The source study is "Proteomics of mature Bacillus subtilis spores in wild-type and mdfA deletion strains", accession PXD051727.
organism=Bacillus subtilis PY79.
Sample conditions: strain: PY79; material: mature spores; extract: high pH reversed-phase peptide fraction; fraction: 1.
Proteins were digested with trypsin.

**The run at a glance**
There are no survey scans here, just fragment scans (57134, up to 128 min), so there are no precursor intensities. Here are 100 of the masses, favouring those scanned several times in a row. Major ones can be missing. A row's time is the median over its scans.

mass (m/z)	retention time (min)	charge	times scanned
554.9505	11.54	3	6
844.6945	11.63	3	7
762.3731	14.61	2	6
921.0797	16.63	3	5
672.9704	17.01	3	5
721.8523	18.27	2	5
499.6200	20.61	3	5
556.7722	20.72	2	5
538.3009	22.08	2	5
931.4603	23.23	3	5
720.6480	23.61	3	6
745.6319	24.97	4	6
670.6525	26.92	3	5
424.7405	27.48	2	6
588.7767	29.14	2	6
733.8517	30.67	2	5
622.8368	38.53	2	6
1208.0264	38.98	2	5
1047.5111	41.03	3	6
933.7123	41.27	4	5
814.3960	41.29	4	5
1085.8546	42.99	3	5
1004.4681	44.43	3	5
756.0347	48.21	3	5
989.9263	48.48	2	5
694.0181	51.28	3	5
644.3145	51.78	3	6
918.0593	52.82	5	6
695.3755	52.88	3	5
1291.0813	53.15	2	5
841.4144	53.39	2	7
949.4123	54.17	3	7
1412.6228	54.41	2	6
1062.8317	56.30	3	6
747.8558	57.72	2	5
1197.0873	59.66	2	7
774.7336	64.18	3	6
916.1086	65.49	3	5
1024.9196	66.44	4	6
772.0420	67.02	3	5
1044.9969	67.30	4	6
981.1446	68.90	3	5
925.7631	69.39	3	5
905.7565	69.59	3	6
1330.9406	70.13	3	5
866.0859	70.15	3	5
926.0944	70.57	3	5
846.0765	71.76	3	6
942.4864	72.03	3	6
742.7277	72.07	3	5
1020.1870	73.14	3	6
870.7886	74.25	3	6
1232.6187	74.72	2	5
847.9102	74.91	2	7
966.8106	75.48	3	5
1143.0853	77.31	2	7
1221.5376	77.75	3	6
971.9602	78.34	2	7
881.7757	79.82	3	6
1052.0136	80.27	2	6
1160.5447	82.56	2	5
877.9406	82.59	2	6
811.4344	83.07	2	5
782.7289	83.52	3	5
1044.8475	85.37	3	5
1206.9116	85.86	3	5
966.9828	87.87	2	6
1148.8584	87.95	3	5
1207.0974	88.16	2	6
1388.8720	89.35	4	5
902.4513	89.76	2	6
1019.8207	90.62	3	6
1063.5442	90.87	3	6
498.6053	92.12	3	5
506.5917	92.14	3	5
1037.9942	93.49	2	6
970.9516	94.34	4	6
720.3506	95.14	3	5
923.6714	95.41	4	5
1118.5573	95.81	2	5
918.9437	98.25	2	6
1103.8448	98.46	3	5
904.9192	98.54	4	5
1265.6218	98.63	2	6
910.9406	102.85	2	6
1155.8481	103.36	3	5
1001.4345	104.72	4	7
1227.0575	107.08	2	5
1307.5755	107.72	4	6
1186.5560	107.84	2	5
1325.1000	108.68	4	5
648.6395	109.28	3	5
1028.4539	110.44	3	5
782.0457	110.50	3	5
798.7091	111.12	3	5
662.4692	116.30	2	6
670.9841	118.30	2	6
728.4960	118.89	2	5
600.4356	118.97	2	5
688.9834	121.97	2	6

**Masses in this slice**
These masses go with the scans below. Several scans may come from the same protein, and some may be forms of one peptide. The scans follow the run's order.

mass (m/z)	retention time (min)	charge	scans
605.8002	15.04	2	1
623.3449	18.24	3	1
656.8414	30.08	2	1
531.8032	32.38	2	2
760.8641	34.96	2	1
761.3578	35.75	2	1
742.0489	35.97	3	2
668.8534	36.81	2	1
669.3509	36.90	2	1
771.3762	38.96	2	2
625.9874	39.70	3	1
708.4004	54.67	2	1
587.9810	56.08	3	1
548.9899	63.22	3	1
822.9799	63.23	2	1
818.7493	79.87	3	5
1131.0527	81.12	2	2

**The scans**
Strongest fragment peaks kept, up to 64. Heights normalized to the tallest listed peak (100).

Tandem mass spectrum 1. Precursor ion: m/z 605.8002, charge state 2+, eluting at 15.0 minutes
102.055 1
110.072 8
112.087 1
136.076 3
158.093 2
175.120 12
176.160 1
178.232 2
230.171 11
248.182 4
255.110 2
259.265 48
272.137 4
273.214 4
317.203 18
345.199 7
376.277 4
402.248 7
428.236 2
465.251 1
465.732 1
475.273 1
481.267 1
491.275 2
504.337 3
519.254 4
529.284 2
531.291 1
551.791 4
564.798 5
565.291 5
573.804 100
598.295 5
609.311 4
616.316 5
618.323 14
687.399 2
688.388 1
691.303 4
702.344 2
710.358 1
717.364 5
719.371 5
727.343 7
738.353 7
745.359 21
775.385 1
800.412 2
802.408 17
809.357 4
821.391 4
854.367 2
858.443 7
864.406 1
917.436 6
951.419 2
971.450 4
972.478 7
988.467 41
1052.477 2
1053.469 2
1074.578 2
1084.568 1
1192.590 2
Peptide matches: {"(tmt)-DM(ox)TSELNR": "secure, 99%"}
Peaks accounted for:
102.055: imm E
112.087: imm R-NH3
158.093: y1-NH3
175.120: y1
230.171: whole tag
272.137: y2-NH3
317.203: a1
345.199: b1
402.248: y3
428.236: b2-CH4SO
529.284: b3-CH4SO
531.291: y4
565.291: a3
573.804: precursor-CH4SO²⁺
616.316: b4-CH4SO
618.323: y5
702.344: y6-NH3
719.371: y6
745.359: b5-CH4SO
802.408: y7-CH4SO
809.357: b5
858.443: b6-CH4SO

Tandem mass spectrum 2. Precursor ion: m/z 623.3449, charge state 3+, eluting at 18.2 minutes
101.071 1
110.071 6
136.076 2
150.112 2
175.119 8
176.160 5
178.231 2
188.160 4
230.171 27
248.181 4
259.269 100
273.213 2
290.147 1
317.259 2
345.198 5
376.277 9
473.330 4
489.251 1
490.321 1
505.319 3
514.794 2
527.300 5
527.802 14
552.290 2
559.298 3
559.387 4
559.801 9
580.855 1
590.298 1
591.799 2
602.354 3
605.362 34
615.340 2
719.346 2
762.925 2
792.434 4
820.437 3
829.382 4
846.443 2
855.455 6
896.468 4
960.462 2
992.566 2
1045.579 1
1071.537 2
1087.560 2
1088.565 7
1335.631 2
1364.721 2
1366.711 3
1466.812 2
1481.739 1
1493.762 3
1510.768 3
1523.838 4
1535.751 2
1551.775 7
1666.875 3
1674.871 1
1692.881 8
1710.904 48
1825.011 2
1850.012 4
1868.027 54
Peptide matches: {"(tmt)-DGSTEK(tmt)GTEEK(tmt)": "probable, 90%"}
Peaks accounted for:
230.171: whole tag
345.198: b1
376.277: y1
489.251: b3
505.319: y2
590.298: b4
719.346: b5
792.434: y5
1466.812: y9
1523.838: y10
1868.027: precursor

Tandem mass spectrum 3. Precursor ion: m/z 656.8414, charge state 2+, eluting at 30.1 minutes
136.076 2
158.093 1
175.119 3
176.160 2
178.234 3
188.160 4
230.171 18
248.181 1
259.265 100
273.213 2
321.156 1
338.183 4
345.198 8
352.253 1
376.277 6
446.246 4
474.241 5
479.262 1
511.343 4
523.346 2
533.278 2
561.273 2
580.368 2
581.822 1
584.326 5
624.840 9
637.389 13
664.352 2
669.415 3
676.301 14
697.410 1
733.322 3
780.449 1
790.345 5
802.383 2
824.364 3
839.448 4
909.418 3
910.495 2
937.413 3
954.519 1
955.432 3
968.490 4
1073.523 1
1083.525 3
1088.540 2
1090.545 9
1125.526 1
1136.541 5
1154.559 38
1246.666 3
Peptide matches: {"(tmt)-DESDGGFK(tmt)": "secure, 99%"}
Peaks accounted for:
230.171: whole tag
345.198: b1
376.277: y1
446.246: a2
474.241: b2
523.346: y2
533.278: a3
561.273: b3
580.368: y3
637.389: y4
676.301: b4
733.322: b5
790.345: b6
839.448: y6
909.418: a7
937.413: b7
968.490: y7

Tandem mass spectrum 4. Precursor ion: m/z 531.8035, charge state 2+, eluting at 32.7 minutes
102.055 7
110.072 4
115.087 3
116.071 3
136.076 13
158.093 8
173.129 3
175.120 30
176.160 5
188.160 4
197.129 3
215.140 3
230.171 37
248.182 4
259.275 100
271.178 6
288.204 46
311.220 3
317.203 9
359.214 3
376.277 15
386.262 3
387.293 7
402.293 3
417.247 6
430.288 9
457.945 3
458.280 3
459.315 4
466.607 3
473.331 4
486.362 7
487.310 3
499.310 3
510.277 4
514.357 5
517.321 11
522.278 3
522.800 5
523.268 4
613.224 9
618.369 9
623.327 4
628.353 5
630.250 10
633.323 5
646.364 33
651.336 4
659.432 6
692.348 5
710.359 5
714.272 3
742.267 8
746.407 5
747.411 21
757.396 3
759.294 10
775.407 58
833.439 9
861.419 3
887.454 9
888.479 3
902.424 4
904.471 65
Peptide matches: {"(tmt)-SLSEEIR": "secure, 99%"}
Peaks accounted for:
102.055: imm E
158.093: y1-NH3
175.120: y1
230.171: whole tag
271.178: y2-NH3
288.204: y2
317.203: b1
402.293: a2
417.247: y3
430.288: b2
499.310: b3-H2O
517.321: b3
522.800: precursor-H2O²⁺
618.369: a4
628.353: b4-H2O
633.323: y5
646.364: b4
746.407: y6
747.411: a5
757.396: b5-H2O
775.407: b5

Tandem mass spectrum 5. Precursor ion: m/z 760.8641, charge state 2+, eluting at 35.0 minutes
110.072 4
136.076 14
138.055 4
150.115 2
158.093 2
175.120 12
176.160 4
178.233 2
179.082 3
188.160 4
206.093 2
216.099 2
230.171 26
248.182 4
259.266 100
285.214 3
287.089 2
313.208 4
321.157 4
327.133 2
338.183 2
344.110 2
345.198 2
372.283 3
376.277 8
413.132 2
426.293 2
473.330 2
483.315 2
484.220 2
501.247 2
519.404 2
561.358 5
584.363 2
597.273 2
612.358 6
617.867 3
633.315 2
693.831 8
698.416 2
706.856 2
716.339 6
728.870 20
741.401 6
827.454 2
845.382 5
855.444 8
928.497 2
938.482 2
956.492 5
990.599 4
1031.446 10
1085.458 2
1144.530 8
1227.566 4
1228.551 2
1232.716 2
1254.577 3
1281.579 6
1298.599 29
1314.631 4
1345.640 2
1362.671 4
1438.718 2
Peptide matches: {"(tmt)-M(ox)LGEENTYYR": "secure, 99%"}
Peaks accounted for:
136.076: imm Y
158.093: y1-NH3
175.120: y1
230.171: whole tag
321.157: y2-NH3
338.183: y2
426.293: b2-CH4SO
483.315: b3-CH4SO
484.220: y3-NH3
501.247: y3
612.358: b4-CH4SO
716.339: y5
728.870: precursor-CH4SO²⁺
741.401: b5-CH4SO
845.382: y6
855.444: b6-CH4SO
956.492: b7-CH4SO
1031.446: y8
1144.530: y9

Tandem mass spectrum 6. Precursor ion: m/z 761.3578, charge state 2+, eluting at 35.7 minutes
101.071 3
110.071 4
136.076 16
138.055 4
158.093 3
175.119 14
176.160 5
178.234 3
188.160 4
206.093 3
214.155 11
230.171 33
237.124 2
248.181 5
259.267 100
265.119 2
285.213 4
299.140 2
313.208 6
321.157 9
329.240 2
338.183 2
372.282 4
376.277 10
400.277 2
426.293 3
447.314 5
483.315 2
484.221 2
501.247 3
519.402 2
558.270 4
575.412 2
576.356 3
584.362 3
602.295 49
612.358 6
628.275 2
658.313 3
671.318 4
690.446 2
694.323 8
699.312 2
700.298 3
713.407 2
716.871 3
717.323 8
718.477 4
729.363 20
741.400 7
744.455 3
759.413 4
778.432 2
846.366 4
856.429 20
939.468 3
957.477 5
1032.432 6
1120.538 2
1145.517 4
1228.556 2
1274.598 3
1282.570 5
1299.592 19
Relative to scan 5, this peptide measures about 0.99 Da heavier. The peaks in common include scan 5's y1, y2 and y3. Shifted by that mass: that scan's y5 to 717.323, y6 to 846.366, y8 to 1032.432, y9 to 1145.517.
Peptide matches: {"(tmt)-M(ox)LGEEN(deam)TYYR": "secure, 99%"}
Peaks accounted for:
136.076: imm Y
158.093: y1-NH3
175.119: y1
230.171: whole tag
321.157: y2-NH3
338.183: y2
426.293: b2-CH4SO
483.315: b3-CH4SO
484.221: y3-NH3
501.247: y3
602.295: y4
612.358: b4-CH4SO
699.312: y5-H2O
700.298: y5-NH3
717.323: y5
729.363: precursor-CH4SO²⁺
741.400: b5-CH4SO
846.366: y6
856.429: b6-CH4SO
957.477: b7-CH4SO
1032.432: y8
1120.538: b8-CH4SO
1145.517: y9

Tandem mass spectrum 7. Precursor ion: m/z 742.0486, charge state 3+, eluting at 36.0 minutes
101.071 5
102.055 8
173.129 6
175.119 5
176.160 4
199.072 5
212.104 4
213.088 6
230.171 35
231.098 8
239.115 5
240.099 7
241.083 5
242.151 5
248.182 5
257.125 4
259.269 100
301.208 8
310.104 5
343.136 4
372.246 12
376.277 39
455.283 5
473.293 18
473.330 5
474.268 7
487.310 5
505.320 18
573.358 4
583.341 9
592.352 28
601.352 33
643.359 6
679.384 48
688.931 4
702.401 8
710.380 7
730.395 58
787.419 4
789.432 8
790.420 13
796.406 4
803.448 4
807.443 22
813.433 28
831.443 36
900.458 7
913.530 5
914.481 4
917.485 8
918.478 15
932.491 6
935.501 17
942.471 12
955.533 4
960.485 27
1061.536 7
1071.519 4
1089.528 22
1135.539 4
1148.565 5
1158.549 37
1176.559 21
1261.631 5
Peptide matches: {"(tmt)-AATQETEESIQQSSEK(tmt)": "secure, 99%"}
Peaks accounted for:
101.071: imm Q
102.055: imm E
213.088: int. ET-H2O
230.171: whole tag
231.098: int. ET
242.151: int. IQ
257.125: int. QQ
301.208: b1
372.246: b2
376.277: y1
455.283: b3-H2O
473.293: b3
487.310: y2-H2O
505.320: y2
573.358: a4
583.341: b4-H2O
592.352: y3
601.352: b4
679.384: y4
702.401: a5
730.395: b5
789.432: y5-H2O
790.420: y5-NH3
803.448: a6
807.443: y5
813.433: b6-H2O
831.443: b6
917.485: y6-H2O
918.478: y6-NH3
932.491: a7
935.501: y6
942.471: b7-H2O
960.485: b7
1061.536: a8
1071.519: b8-H2O
1089.528: b8
1148.565: a9
1158.549: b9-H2O
1176.559: b9

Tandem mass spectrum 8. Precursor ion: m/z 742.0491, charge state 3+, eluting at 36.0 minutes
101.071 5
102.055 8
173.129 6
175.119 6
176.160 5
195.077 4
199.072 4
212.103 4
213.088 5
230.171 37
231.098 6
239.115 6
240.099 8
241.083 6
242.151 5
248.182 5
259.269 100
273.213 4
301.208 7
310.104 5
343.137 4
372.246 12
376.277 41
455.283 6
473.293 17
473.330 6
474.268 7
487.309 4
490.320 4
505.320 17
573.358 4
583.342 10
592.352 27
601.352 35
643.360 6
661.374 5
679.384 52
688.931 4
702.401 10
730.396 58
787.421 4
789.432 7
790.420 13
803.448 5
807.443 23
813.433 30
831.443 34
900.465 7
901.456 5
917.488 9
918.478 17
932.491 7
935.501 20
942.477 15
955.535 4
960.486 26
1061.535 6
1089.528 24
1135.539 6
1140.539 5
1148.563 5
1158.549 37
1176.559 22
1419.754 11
The same precursor as scan 7 and at about the same time. The peaks in common include scan 7's b8, b9, y1, y2, y3, y4, y5 and y6.
Peptide matches: {"(tmt)-AATQETEESIQQSSEK(tmt)": "secure, 99%"}
Peaks accounted for:
101.071: imm Q
102.055: imm E
213.088: int. ET-H2O
230.171: whole tag
231.098: int. ET
242.151: int. IQ
273.213: a1
301.208: b1
372.246: b2
376.277: y1
455.283: b3-H2O
473.293: b3
487.309: y2-H2O
505.320: y2
573.358: a4
583.342: b4-H2O
592.352: y3
601.352: b4
661.374: y4-H2O
679.384: y4
702.401: a5
730.396: b5
789.432: y5-H2O
790.420: y5-NH3
803.448: a6
807.443: y5
813.433: b6-H2O
831.443: b6
917.488: y6-H2O
918.478: y6-NH3
932.491: a7
935.501: y6
942.477: b7-H2O
960.486: b7
1061.535: a8
1089.528: b8
1148.563: a9
1158.549: b9-H2O
1176.559: b9

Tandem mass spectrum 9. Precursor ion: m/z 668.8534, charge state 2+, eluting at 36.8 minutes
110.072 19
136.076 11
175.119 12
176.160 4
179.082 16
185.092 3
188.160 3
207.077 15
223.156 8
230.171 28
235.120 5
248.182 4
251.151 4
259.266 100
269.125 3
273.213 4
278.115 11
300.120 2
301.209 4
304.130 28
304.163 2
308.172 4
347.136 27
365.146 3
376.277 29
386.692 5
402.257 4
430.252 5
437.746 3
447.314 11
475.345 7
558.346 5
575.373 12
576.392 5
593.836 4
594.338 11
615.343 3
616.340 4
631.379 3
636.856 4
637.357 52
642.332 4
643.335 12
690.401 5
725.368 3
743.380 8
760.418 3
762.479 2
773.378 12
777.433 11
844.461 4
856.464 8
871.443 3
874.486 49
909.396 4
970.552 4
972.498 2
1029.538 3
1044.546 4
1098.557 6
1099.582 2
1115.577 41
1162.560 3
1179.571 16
Peptide matches: {"(tmt)-AEM(ox)ETLLER": "probable, 90%"}
Peaks accounted for:
175.119: y1
230.171: whole tag
273.213: a1
301.209: b1
304.163: y2
402.257: a2
430.252: b2
631.379: y5
636.856: precursor-CH4SO²⁺
642.332: b4-CH4SO
743.380: b5-CH4SO
760.418: y6
856.464: b6-CH4SO
972.498: y8-CH4SO

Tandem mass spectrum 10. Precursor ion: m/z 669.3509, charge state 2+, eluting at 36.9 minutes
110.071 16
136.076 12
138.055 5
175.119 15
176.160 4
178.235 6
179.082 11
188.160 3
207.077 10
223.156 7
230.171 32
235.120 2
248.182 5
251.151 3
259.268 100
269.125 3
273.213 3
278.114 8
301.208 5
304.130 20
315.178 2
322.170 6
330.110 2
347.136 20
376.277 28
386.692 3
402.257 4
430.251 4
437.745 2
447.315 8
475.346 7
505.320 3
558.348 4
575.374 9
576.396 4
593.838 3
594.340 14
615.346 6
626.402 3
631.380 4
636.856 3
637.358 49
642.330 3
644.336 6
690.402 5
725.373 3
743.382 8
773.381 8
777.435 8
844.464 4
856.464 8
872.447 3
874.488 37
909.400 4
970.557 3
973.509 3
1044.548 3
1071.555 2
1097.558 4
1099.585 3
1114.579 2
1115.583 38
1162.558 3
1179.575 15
Peptide matches: not identified

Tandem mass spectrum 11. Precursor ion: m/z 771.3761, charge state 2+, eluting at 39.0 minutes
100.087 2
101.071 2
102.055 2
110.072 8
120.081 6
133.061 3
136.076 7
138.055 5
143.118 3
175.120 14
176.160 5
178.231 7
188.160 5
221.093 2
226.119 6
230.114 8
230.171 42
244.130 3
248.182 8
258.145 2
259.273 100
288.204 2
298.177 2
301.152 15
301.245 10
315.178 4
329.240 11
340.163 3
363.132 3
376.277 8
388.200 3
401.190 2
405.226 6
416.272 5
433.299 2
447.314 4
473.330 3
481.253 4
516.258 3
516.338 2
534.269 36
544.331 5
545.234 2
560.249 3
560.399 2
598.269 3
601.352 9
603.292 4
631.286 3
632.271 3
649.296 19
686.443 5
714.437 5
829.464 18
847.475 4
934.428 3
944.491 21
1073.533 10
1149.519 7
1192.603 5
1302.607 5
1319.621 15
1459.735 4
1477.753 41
Peptide matches: {"(tmt)-VSQGIDN(deam)EFM(ox)R": "secure, 99%"}
Peaks accounted for:
101.071: imm Q
102.055: imm E
120.081: imm F
175.120: y1
230.171: whole tag
301.245: a1
329.240: b1
405.226: y3-CH4SO
416.272: b2
516.338: a3
534.269: y4-CH4SO
544.331: b3
598.269: y4
601.352: b4
649.296: y5-CH4SO
686.443: a5
714.437: b5
829.464: b6
934.428: y8-CH4SO
944.491: b7
1073.533: b8
1149.519: y10-CH4SO

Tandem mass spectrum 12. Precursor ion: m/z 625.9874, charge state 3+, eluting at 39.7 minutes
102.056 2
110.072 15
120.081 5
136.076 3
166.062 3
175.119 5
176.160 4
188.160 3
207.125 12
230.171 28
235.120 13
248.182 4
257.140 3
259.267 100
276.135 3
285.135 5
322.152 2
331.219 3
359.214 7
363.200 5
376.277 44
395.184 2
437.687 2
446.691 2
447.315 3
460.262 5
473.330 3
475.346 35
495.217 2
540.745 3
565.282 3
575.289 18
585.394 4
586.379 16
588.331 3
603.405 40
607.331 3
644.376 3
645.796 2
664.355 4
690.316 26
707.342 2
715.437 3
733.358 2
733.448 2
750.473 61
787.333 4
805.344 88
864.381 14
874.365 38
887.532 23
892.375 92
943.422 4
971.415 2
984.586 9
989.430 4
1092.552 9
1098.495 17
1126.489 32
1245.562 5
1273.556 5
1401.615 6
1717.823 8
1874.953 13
Peptide matches: {"(tmt)-ETDDDSPHFQVK(tmt)": "secure, 99%"}
Peaks accounted for:
102.056: imm E
110.072: imm H
120.081: imm F
207.125: int. PH-CO
230.171: whole tag
235.120: int. PH
257.140: int. HF-CO
276.135: int. FQ
285.135: int. HF
322.152: int. SPH
331.219: a1
359.214: b1
376.277: y1
460.262: b2
475.346: y2
575.289: b3
585.394: y3-H2O
586.379: y3-NH3
603.405: y3
690.316: b4
733.448: y4-NH3
750.473: y4
787.333: b5-H2O
805.344: b5
864.381: a6
874.365: b6-H2O
887.532: y5
892.375: b6
971.415: b7-H2O
984.586: y6
989.430: b7
1098.495: a8
1126.489: b8
1245.562: a9
1273.556: b9
1401.615: b10

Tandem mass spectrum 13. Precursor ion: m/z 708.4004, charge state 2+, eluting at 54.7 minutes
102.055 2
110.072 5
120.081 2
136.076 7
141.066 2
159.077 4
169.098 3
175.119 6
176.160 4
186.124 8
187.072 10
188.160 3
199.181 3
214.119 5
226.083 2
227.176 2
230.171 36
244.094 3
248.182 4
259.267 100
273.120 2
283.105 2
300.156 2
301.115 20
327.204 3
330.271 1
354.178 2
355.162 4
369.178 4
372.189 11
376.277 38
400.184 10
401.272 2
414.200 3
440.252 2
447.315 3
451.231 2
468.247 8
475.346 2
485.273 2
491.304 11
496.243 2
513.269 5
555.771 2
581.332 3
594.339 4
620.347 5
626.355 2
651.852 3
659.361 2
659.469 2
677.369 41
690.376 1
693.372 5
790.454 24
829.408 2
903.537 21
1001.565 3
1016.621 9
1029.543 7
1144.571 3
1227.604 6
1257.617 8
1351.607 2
Peptide matches: {"GENVILLGEDK(tmt)": "secure, 99%"}
Peaks accounted for:
102.055: imm E
159.077: a2
186.124: int. NV-CO
187.072: b2
199.181: int. IL-CO
214.119: int. NV
226.083: int. EN-H2O
227.176: int. IL
230.171: whole tag
244.094: int. EN
273.120: a3
283.105: b3-H2O
300.156: int. LGE
301.115: b3
327.204: int. NVI
372.189: a4
376.277: y1
400.184: b4
485.273: a5
491.304: y2
496.243: b5-NH3
513.269: b5
620.347: y3
626.355: b6
659.361: y4-H2O
677.369: y4
790.454: y5
903.537: y6
1016.621: y7

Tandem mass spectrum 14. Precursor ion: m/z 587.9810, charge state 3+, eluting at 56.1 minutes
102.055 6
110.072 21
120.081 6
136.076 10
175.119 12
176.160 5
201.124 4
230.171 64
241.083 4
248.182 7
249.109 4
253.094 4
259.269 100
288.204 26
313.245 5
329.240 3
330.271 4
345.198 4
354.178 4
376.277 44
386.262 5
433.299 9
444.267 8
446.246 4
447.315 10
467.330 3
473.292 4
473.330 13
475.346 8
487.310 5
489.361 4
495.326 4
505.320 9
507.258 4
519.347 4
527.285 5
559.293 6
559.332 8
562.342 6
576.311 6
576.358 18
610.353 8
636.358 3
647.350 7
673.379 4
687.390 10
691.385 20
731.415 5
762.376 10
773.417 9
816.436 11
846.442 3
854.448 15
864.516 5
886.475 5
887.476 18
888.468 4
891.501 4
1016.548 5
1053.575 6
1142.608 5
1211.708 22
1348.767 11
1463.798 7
Peptide matches: {"(tmt)-N(deam)TLQEAIDAGGSTVR": "probable, 90%"}
Peaks accounted for:
102.055: imm E
175.119: y1
230.171: whole tag
345.198: b1
446.246: b2
559.332: b3
576.311: y6
647.350: y7
687.390: b4
762.376: y8
816.436: b5
887.476: b6

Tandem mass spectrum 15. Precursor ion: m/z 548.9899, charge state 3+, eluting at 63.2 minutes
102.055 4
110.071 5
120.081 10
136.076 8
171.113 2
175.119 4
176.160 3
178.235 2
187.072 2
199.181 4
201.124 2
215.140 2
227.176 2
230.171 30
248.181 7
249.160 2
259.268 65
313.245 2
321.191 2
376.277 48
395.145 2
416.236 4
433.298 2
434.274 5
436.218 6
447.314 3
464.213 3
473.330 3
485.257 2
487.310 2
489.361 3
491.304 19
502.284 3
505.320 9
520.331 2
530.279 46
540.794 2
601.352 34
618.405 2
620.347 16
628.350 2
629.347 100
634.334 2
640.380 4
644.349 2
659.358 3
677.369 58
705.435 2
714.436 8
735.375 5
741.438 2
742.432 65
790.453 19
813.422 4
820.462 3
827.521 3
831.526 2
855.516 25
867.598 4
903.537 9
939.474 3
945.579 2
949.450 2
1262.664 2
Relative to scan 13, this peptide measures about 229.16 Da heavier. The peaks in common include that scan's y1, y2, y3, y4, y5 and y6. Shifted by that mass: scan 13's b2 to 416.236, b3 to 530.279, b4 to 629.347, b5 to 742.432, b6 to 855.516.
Peptide matches: {"(tmt)-GENVILLGEDK(tmt)": "secure, 99%"}
Peaks accounted for:
102.055: imm E
171.113: int. LG
187.072: int. GE
199.181: int. IL-CO
227.176: int. IL
230.171: whole tag
376.277: y1
416.236: b2
491.304: y2
502.284: a3
530.279: b3
601.352: a4
620.347: y3
629.347: b4
659.358: y4-H2O
677.369: y4
714.436: a5
742.432: b5
790.453: y5
827.521: a6
855.516: b6
903.537: y6

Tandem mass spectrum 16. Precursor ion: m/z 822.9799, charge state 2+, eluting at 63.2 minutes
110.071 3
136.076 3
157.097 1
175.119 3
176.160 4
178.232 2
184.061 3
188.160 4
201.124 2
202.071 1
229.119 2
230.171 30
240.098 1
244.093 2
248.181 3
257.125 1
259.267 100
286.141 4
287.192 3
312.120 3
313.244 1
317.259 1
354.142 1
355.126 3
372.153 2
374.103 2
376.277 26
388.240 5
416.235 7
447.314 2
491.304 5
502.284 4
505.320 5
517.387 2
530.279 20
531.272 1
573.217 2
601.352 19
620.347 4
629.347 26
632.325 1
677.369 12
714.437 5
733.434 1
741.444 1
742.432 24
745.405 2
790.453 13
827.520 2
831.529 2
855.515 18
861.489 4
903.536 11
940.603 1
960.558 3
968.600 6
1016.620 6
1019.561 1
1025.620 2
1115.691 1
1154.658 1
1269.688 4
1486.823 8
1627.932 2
Same neutral mass as scan 15, in a different charge state and at about the same time. The peaks in common include that scan's b5, b6, y1, y2, y3, y4, y5 and y6.
Peptide matches: {"(tmt)-GENVILLGEDK(tmt)": "secure, 99%"}
Peaks accounted for:
230.171: whole tag
244.093: int. EN
287.192: b1
376.277: y1
388.240: a2
416.235: b2
491.304: y2
502.284: a3
530.279: b3
601.352: a4
620.347: y3
629.347: b4
677.369: y4
714.437: a5
742.432: b5
790.453: y5
827.520: a6
855.515: b6
903.536: y6
940.603: a7
968.600: b7
1016.620: y7
1025.620: b8
1115.691: y8
1154.658: b9
1269.688: b10

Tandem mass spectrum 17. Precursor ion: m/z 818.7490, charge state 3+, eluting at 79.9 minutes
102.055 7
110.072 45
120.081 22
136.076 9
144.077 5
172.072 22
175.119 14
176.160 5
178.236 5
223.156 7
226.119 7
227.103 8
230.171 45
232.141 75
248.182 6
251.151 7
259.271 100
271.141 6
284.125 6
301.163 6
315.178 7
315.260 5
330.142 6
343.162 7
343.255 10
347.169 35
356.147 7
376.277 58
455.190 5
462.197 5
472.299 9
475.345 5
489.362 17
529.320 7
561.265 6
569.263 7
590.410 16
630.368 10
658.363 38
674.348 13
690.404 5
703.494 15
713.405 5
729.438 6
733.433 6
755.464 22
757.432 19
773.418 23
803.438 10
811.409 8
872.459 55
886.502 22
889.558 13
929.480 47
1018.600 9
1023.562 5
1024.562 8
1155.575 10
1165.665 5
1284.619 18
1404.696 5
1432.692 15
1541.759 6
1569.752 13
Peptide matches: {"(tmt)-LEGEVDGPEEFHLVIVDN(deam)GR": "secure, 99%"}
Peaks accounted for:
102.055: imm E
110.072: imm H
120.081: imm F
175.119: y1
223.156: int. HL-CO
227.103: int. PE
230.171: whole tag
232.141: y2
251.151: int. HL
284.125: int. GPE
315.260: a1
330.142: y3-NH3
343.255: b1
347.169: y3
356.147: int. PEE
462.197: y4
472.299: b2
529.320: b3
561.265: y5
630.368: a4
658.363: b4
674.348: y6
729.438: a5
757.432: b5
773.418: y7
872.459: b6
886.502: y8
929.480: b7
1023.562: y9
1155.575: b9
1284.619: b10

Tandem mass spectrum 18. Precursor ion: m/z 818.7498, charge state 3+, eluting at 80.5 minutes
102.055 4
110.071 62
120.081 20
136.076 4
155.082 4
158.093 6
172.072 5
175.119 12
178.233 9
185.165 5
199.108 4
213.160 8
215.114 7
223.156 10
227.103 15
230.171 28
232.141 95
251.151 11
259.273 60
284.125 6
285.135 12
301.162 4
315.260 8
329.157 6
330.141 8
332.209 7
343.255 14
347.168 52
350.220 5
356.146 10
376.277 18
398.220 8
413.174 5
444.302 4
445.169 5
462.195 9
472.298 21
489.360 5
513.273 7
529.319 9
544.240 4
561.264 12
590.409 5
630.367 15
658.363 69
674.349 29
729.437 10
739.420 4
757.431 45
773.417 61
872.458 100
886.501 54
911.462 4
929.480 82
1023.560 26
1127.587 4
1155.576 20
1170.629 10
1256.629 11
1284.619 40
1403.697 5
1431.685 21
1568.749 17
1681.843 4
The same precursor as scan 17. Shared peaks include that scan's y2, y3, y4, y5, y6, y7, y8 and y9.
Peptide matches: {"(tmt)-LEGEVDGPEEFHLVIVDN(deam)GR": "secure, 99%"}
Peaks accounted for:
102.055: imm E
110.071: imm H
120.081: imm F
155.082: int. GP
158.093: y1-NH3
175.119: y1
185.165: int. LV-CO
199.108: int. PE-CO
213.160: int. LV
215.114: y2-NH3
223.156: int. HL-CO
227.103: int. PE
230.171: whole tag
232.141: y2
251.151: int. HL
284.125: int. GPE
285.135: int. FH
315.260: a1
329.157: y3-H2O
330.141: y3-NH3
343.255: b1
347.168: y3
350.220: int. HLV
356.146: int. PEE
398.220: int. FHL
444.302: a2
445.169: y4-NH3
462.195: y4
472.298: b2
529.319: b3
544.240: y5-NH3
561.264: y5
630.367: a4
658.363: b4
674.349: y6
729.437: a5
739.420: b5-H2O
757.431: b5
773.417: y7
872.458: b6
886.501: y8
911.462: b7-H2O
929.480: b7
1023.560: y9
1127.587: a9
1155.576: b9
1170.629: y10
1256.629: a10
1284.619: b10
1403.697: a11
1431.685: b11
1568.749: b12
1681.843: b13

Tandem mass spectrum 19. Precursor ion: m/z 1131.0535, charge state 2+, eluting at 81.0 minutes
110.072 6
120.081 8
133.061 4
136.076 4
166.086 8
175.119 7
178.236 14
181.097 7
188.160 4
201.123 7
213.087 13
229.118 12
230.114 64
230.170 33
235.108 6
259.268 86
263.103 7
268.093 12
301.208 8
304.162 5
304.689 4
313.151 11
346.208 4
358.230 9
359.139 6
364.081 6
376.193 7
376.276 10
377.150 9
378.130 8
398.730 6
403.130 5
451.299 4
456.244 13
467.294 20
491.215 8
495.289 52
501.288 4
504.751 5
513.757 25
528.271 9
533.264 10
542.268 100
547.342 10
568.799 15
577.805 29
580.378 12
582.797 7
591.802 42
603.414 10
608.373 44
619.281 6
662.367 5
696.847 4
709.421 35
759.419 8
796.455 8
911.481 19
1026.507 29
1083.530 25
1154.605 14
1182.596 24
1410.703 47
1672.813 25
Peptide matches: {"(tmt)-AGHITSDDGVLDFDIVM(ox)PN": "secure, 99%"}
Peaks accounted for:
110.072: imm H
120.081: imm F
133.061: y1
201.123: int. LD-CO
213.087: y2-NH3
229.118: int. LD
230.114: y2
230.170: whole tag
235.108: int. DF-CO
263.103: int. DF
301.208: b1
313.151: y3-CH4SO
358.230: b2
359.139: y3-H2O
377.150: y3
378.130: int. DFD
467.294: a3
491.215: int. LDFD
495.289: b3
533.264: b9-H2O²⁺
542.268: b9²⁺
580.378: a4
582.797: b10-H2O²⁺
591.802: b10²⁺
608.373: b4
696.847: b12-H2O²⁺
709.421: b5
796.455: b6
911.481: b7
1026.507: b8
1083.530: b9
1154.605: a10
1182.596: b10
1410.703: b12
1672.813: b14

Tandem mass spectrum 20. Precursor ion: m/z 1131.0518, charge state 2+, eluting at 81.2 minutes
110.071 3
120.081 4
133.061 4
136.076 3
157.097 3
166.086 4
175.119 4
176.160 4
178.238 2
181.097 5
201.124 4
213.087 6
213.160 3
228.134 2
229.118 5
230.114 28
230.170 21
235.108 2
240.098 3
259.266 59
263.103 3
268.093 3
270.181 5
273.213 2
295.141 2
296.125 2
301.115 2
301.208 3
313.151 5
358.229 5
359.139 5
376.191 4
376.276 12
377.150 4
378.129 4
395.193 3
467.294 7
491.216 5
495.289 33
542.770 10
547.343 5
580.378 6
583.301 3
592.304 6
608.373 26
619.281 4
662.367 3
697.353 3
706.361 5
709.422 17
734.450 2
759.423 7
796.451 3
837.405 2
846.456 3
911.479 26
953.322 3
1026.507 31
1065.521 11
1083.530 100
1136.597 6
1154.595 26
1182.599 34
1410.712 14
Same precursor as scan 19 and at about the same time. Shared peaks include scan 19's b7, b8, b9, b10, b12, y1, y2 and y3.
Peptide matches: {"(tmt)-AGHITSDDGVLDFDIVM(ox)PN": "secure, 99%"}
Peaks accounted for:
110.071: imm H
120.081: imm F
133.061: y1
157.097: int. GV
201.124: int. LD-CO
213.087: y2-NH3
213.160: int. VL
229.118: int. LD
230.114: y2
230.170: whole tag
235.108: int. DF-CO
263.103: int. DF
270.181: int. GVL
273.213: a1
301.208: b1
313.151: y3-CH4SO
358.229: b2
359.139: y3-H2O
377.150: y3
378.129: int. DFD
467.294: a3
491.216: int. LDFD
495.289: b3
580.378: a4
608.373: b4
709.422: b5
796.451: b6
911.479: b7
1026.507: b8
1065.521: b9-H2O
1083.530: b9
1154.595: a10
1182.599: b10
1410.712: b12

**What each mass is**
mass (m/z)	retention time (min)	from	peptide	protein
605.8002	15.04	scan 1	(tmt)-DM(ox)TSELNR	ycgL
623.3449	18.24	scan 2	(tmt)-DGSTEK(tmt)GTEEK(tmt)	spoIIQ
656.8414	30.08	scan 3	(tmt)-DESDGGFK(tmt)	ohrB
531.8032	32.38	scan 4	(tmt)-SLSEEIR	lutB
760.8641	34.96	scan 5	(tmt)-M(ox)LGEENTYYR	yukJ
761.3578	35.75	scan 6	(tmt)-M(ox)LGEEN(deam)TYYR	yukJ
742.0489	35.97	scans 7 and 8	(tmt)-AATQETEESIQQSSEK(tmt)	spoIIQ
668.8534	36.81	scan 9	(tmt)-AEM(ox)ETLLER	ycgL
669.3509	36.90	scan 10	unlabelled	-
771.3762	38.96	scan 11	(tmt)-VSQGIDN(deam)EFM(ox)R	lutB
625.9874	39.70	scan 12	(tmt)-ETDDDSPHFQVK(tmt)	yukJ
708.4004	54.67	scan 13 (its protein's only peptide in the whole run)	GENVILLGEDK(tmt)	tgl (rests on one peptide)
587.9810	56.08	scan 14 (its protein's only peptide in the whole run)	(tmt)-N(deam)TLQEAIDAGGSTVR	mutM (rests on one peptide)
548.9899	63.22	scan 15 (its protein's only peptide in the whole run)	(tmt)-GENVILLGEDK(tmt)	tgl (rests on one peptide)
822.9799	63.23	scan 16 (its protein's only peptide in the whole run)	(tmt)-GENVILLGEDK(tmt)	tgl (rests on one peptide)
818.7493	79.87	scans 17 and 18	(tmt)-LEGEVDGPEEFHLVIVDN(deam)GR	lutB
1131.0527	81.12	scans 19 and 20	(tmt)-AGHITSDDGVLDFDIVM(ox)PN	ohrB

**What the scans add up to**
- Scans 1 and 9: 2 peptides of Uncharacterized protein YcgL (ycgL, P94389). These scans cover residues 190-198 and 238-245 of its 260 residues.
- Scans 2, 7 and 8: 2 peptides of Stage II sporulation protein Q (spoIIQ, P71044). These scans cover residues 230-245 and 247-257 of its 283 residues.
- Scans 3, 19 and 20: 2 peptides of Organic hydroperoxide resistance protein OhrB (ohrB, P80242). These scans cover residues 15-33 and 84-91 of its 136 residues.
- Scans 4, 11, 17 and 18: 3 peptides of Lactate utilization protein B (lutB, O07021). These scans cover residues 14-24, 53-59 and 280-299 of its 479 residues.
- Scans 5, 6 and 12: 2 peptides of Uncharacterized protein YukJ (yukJ, C0SPB1). These scans cover residues 19-40 of its 225 residues.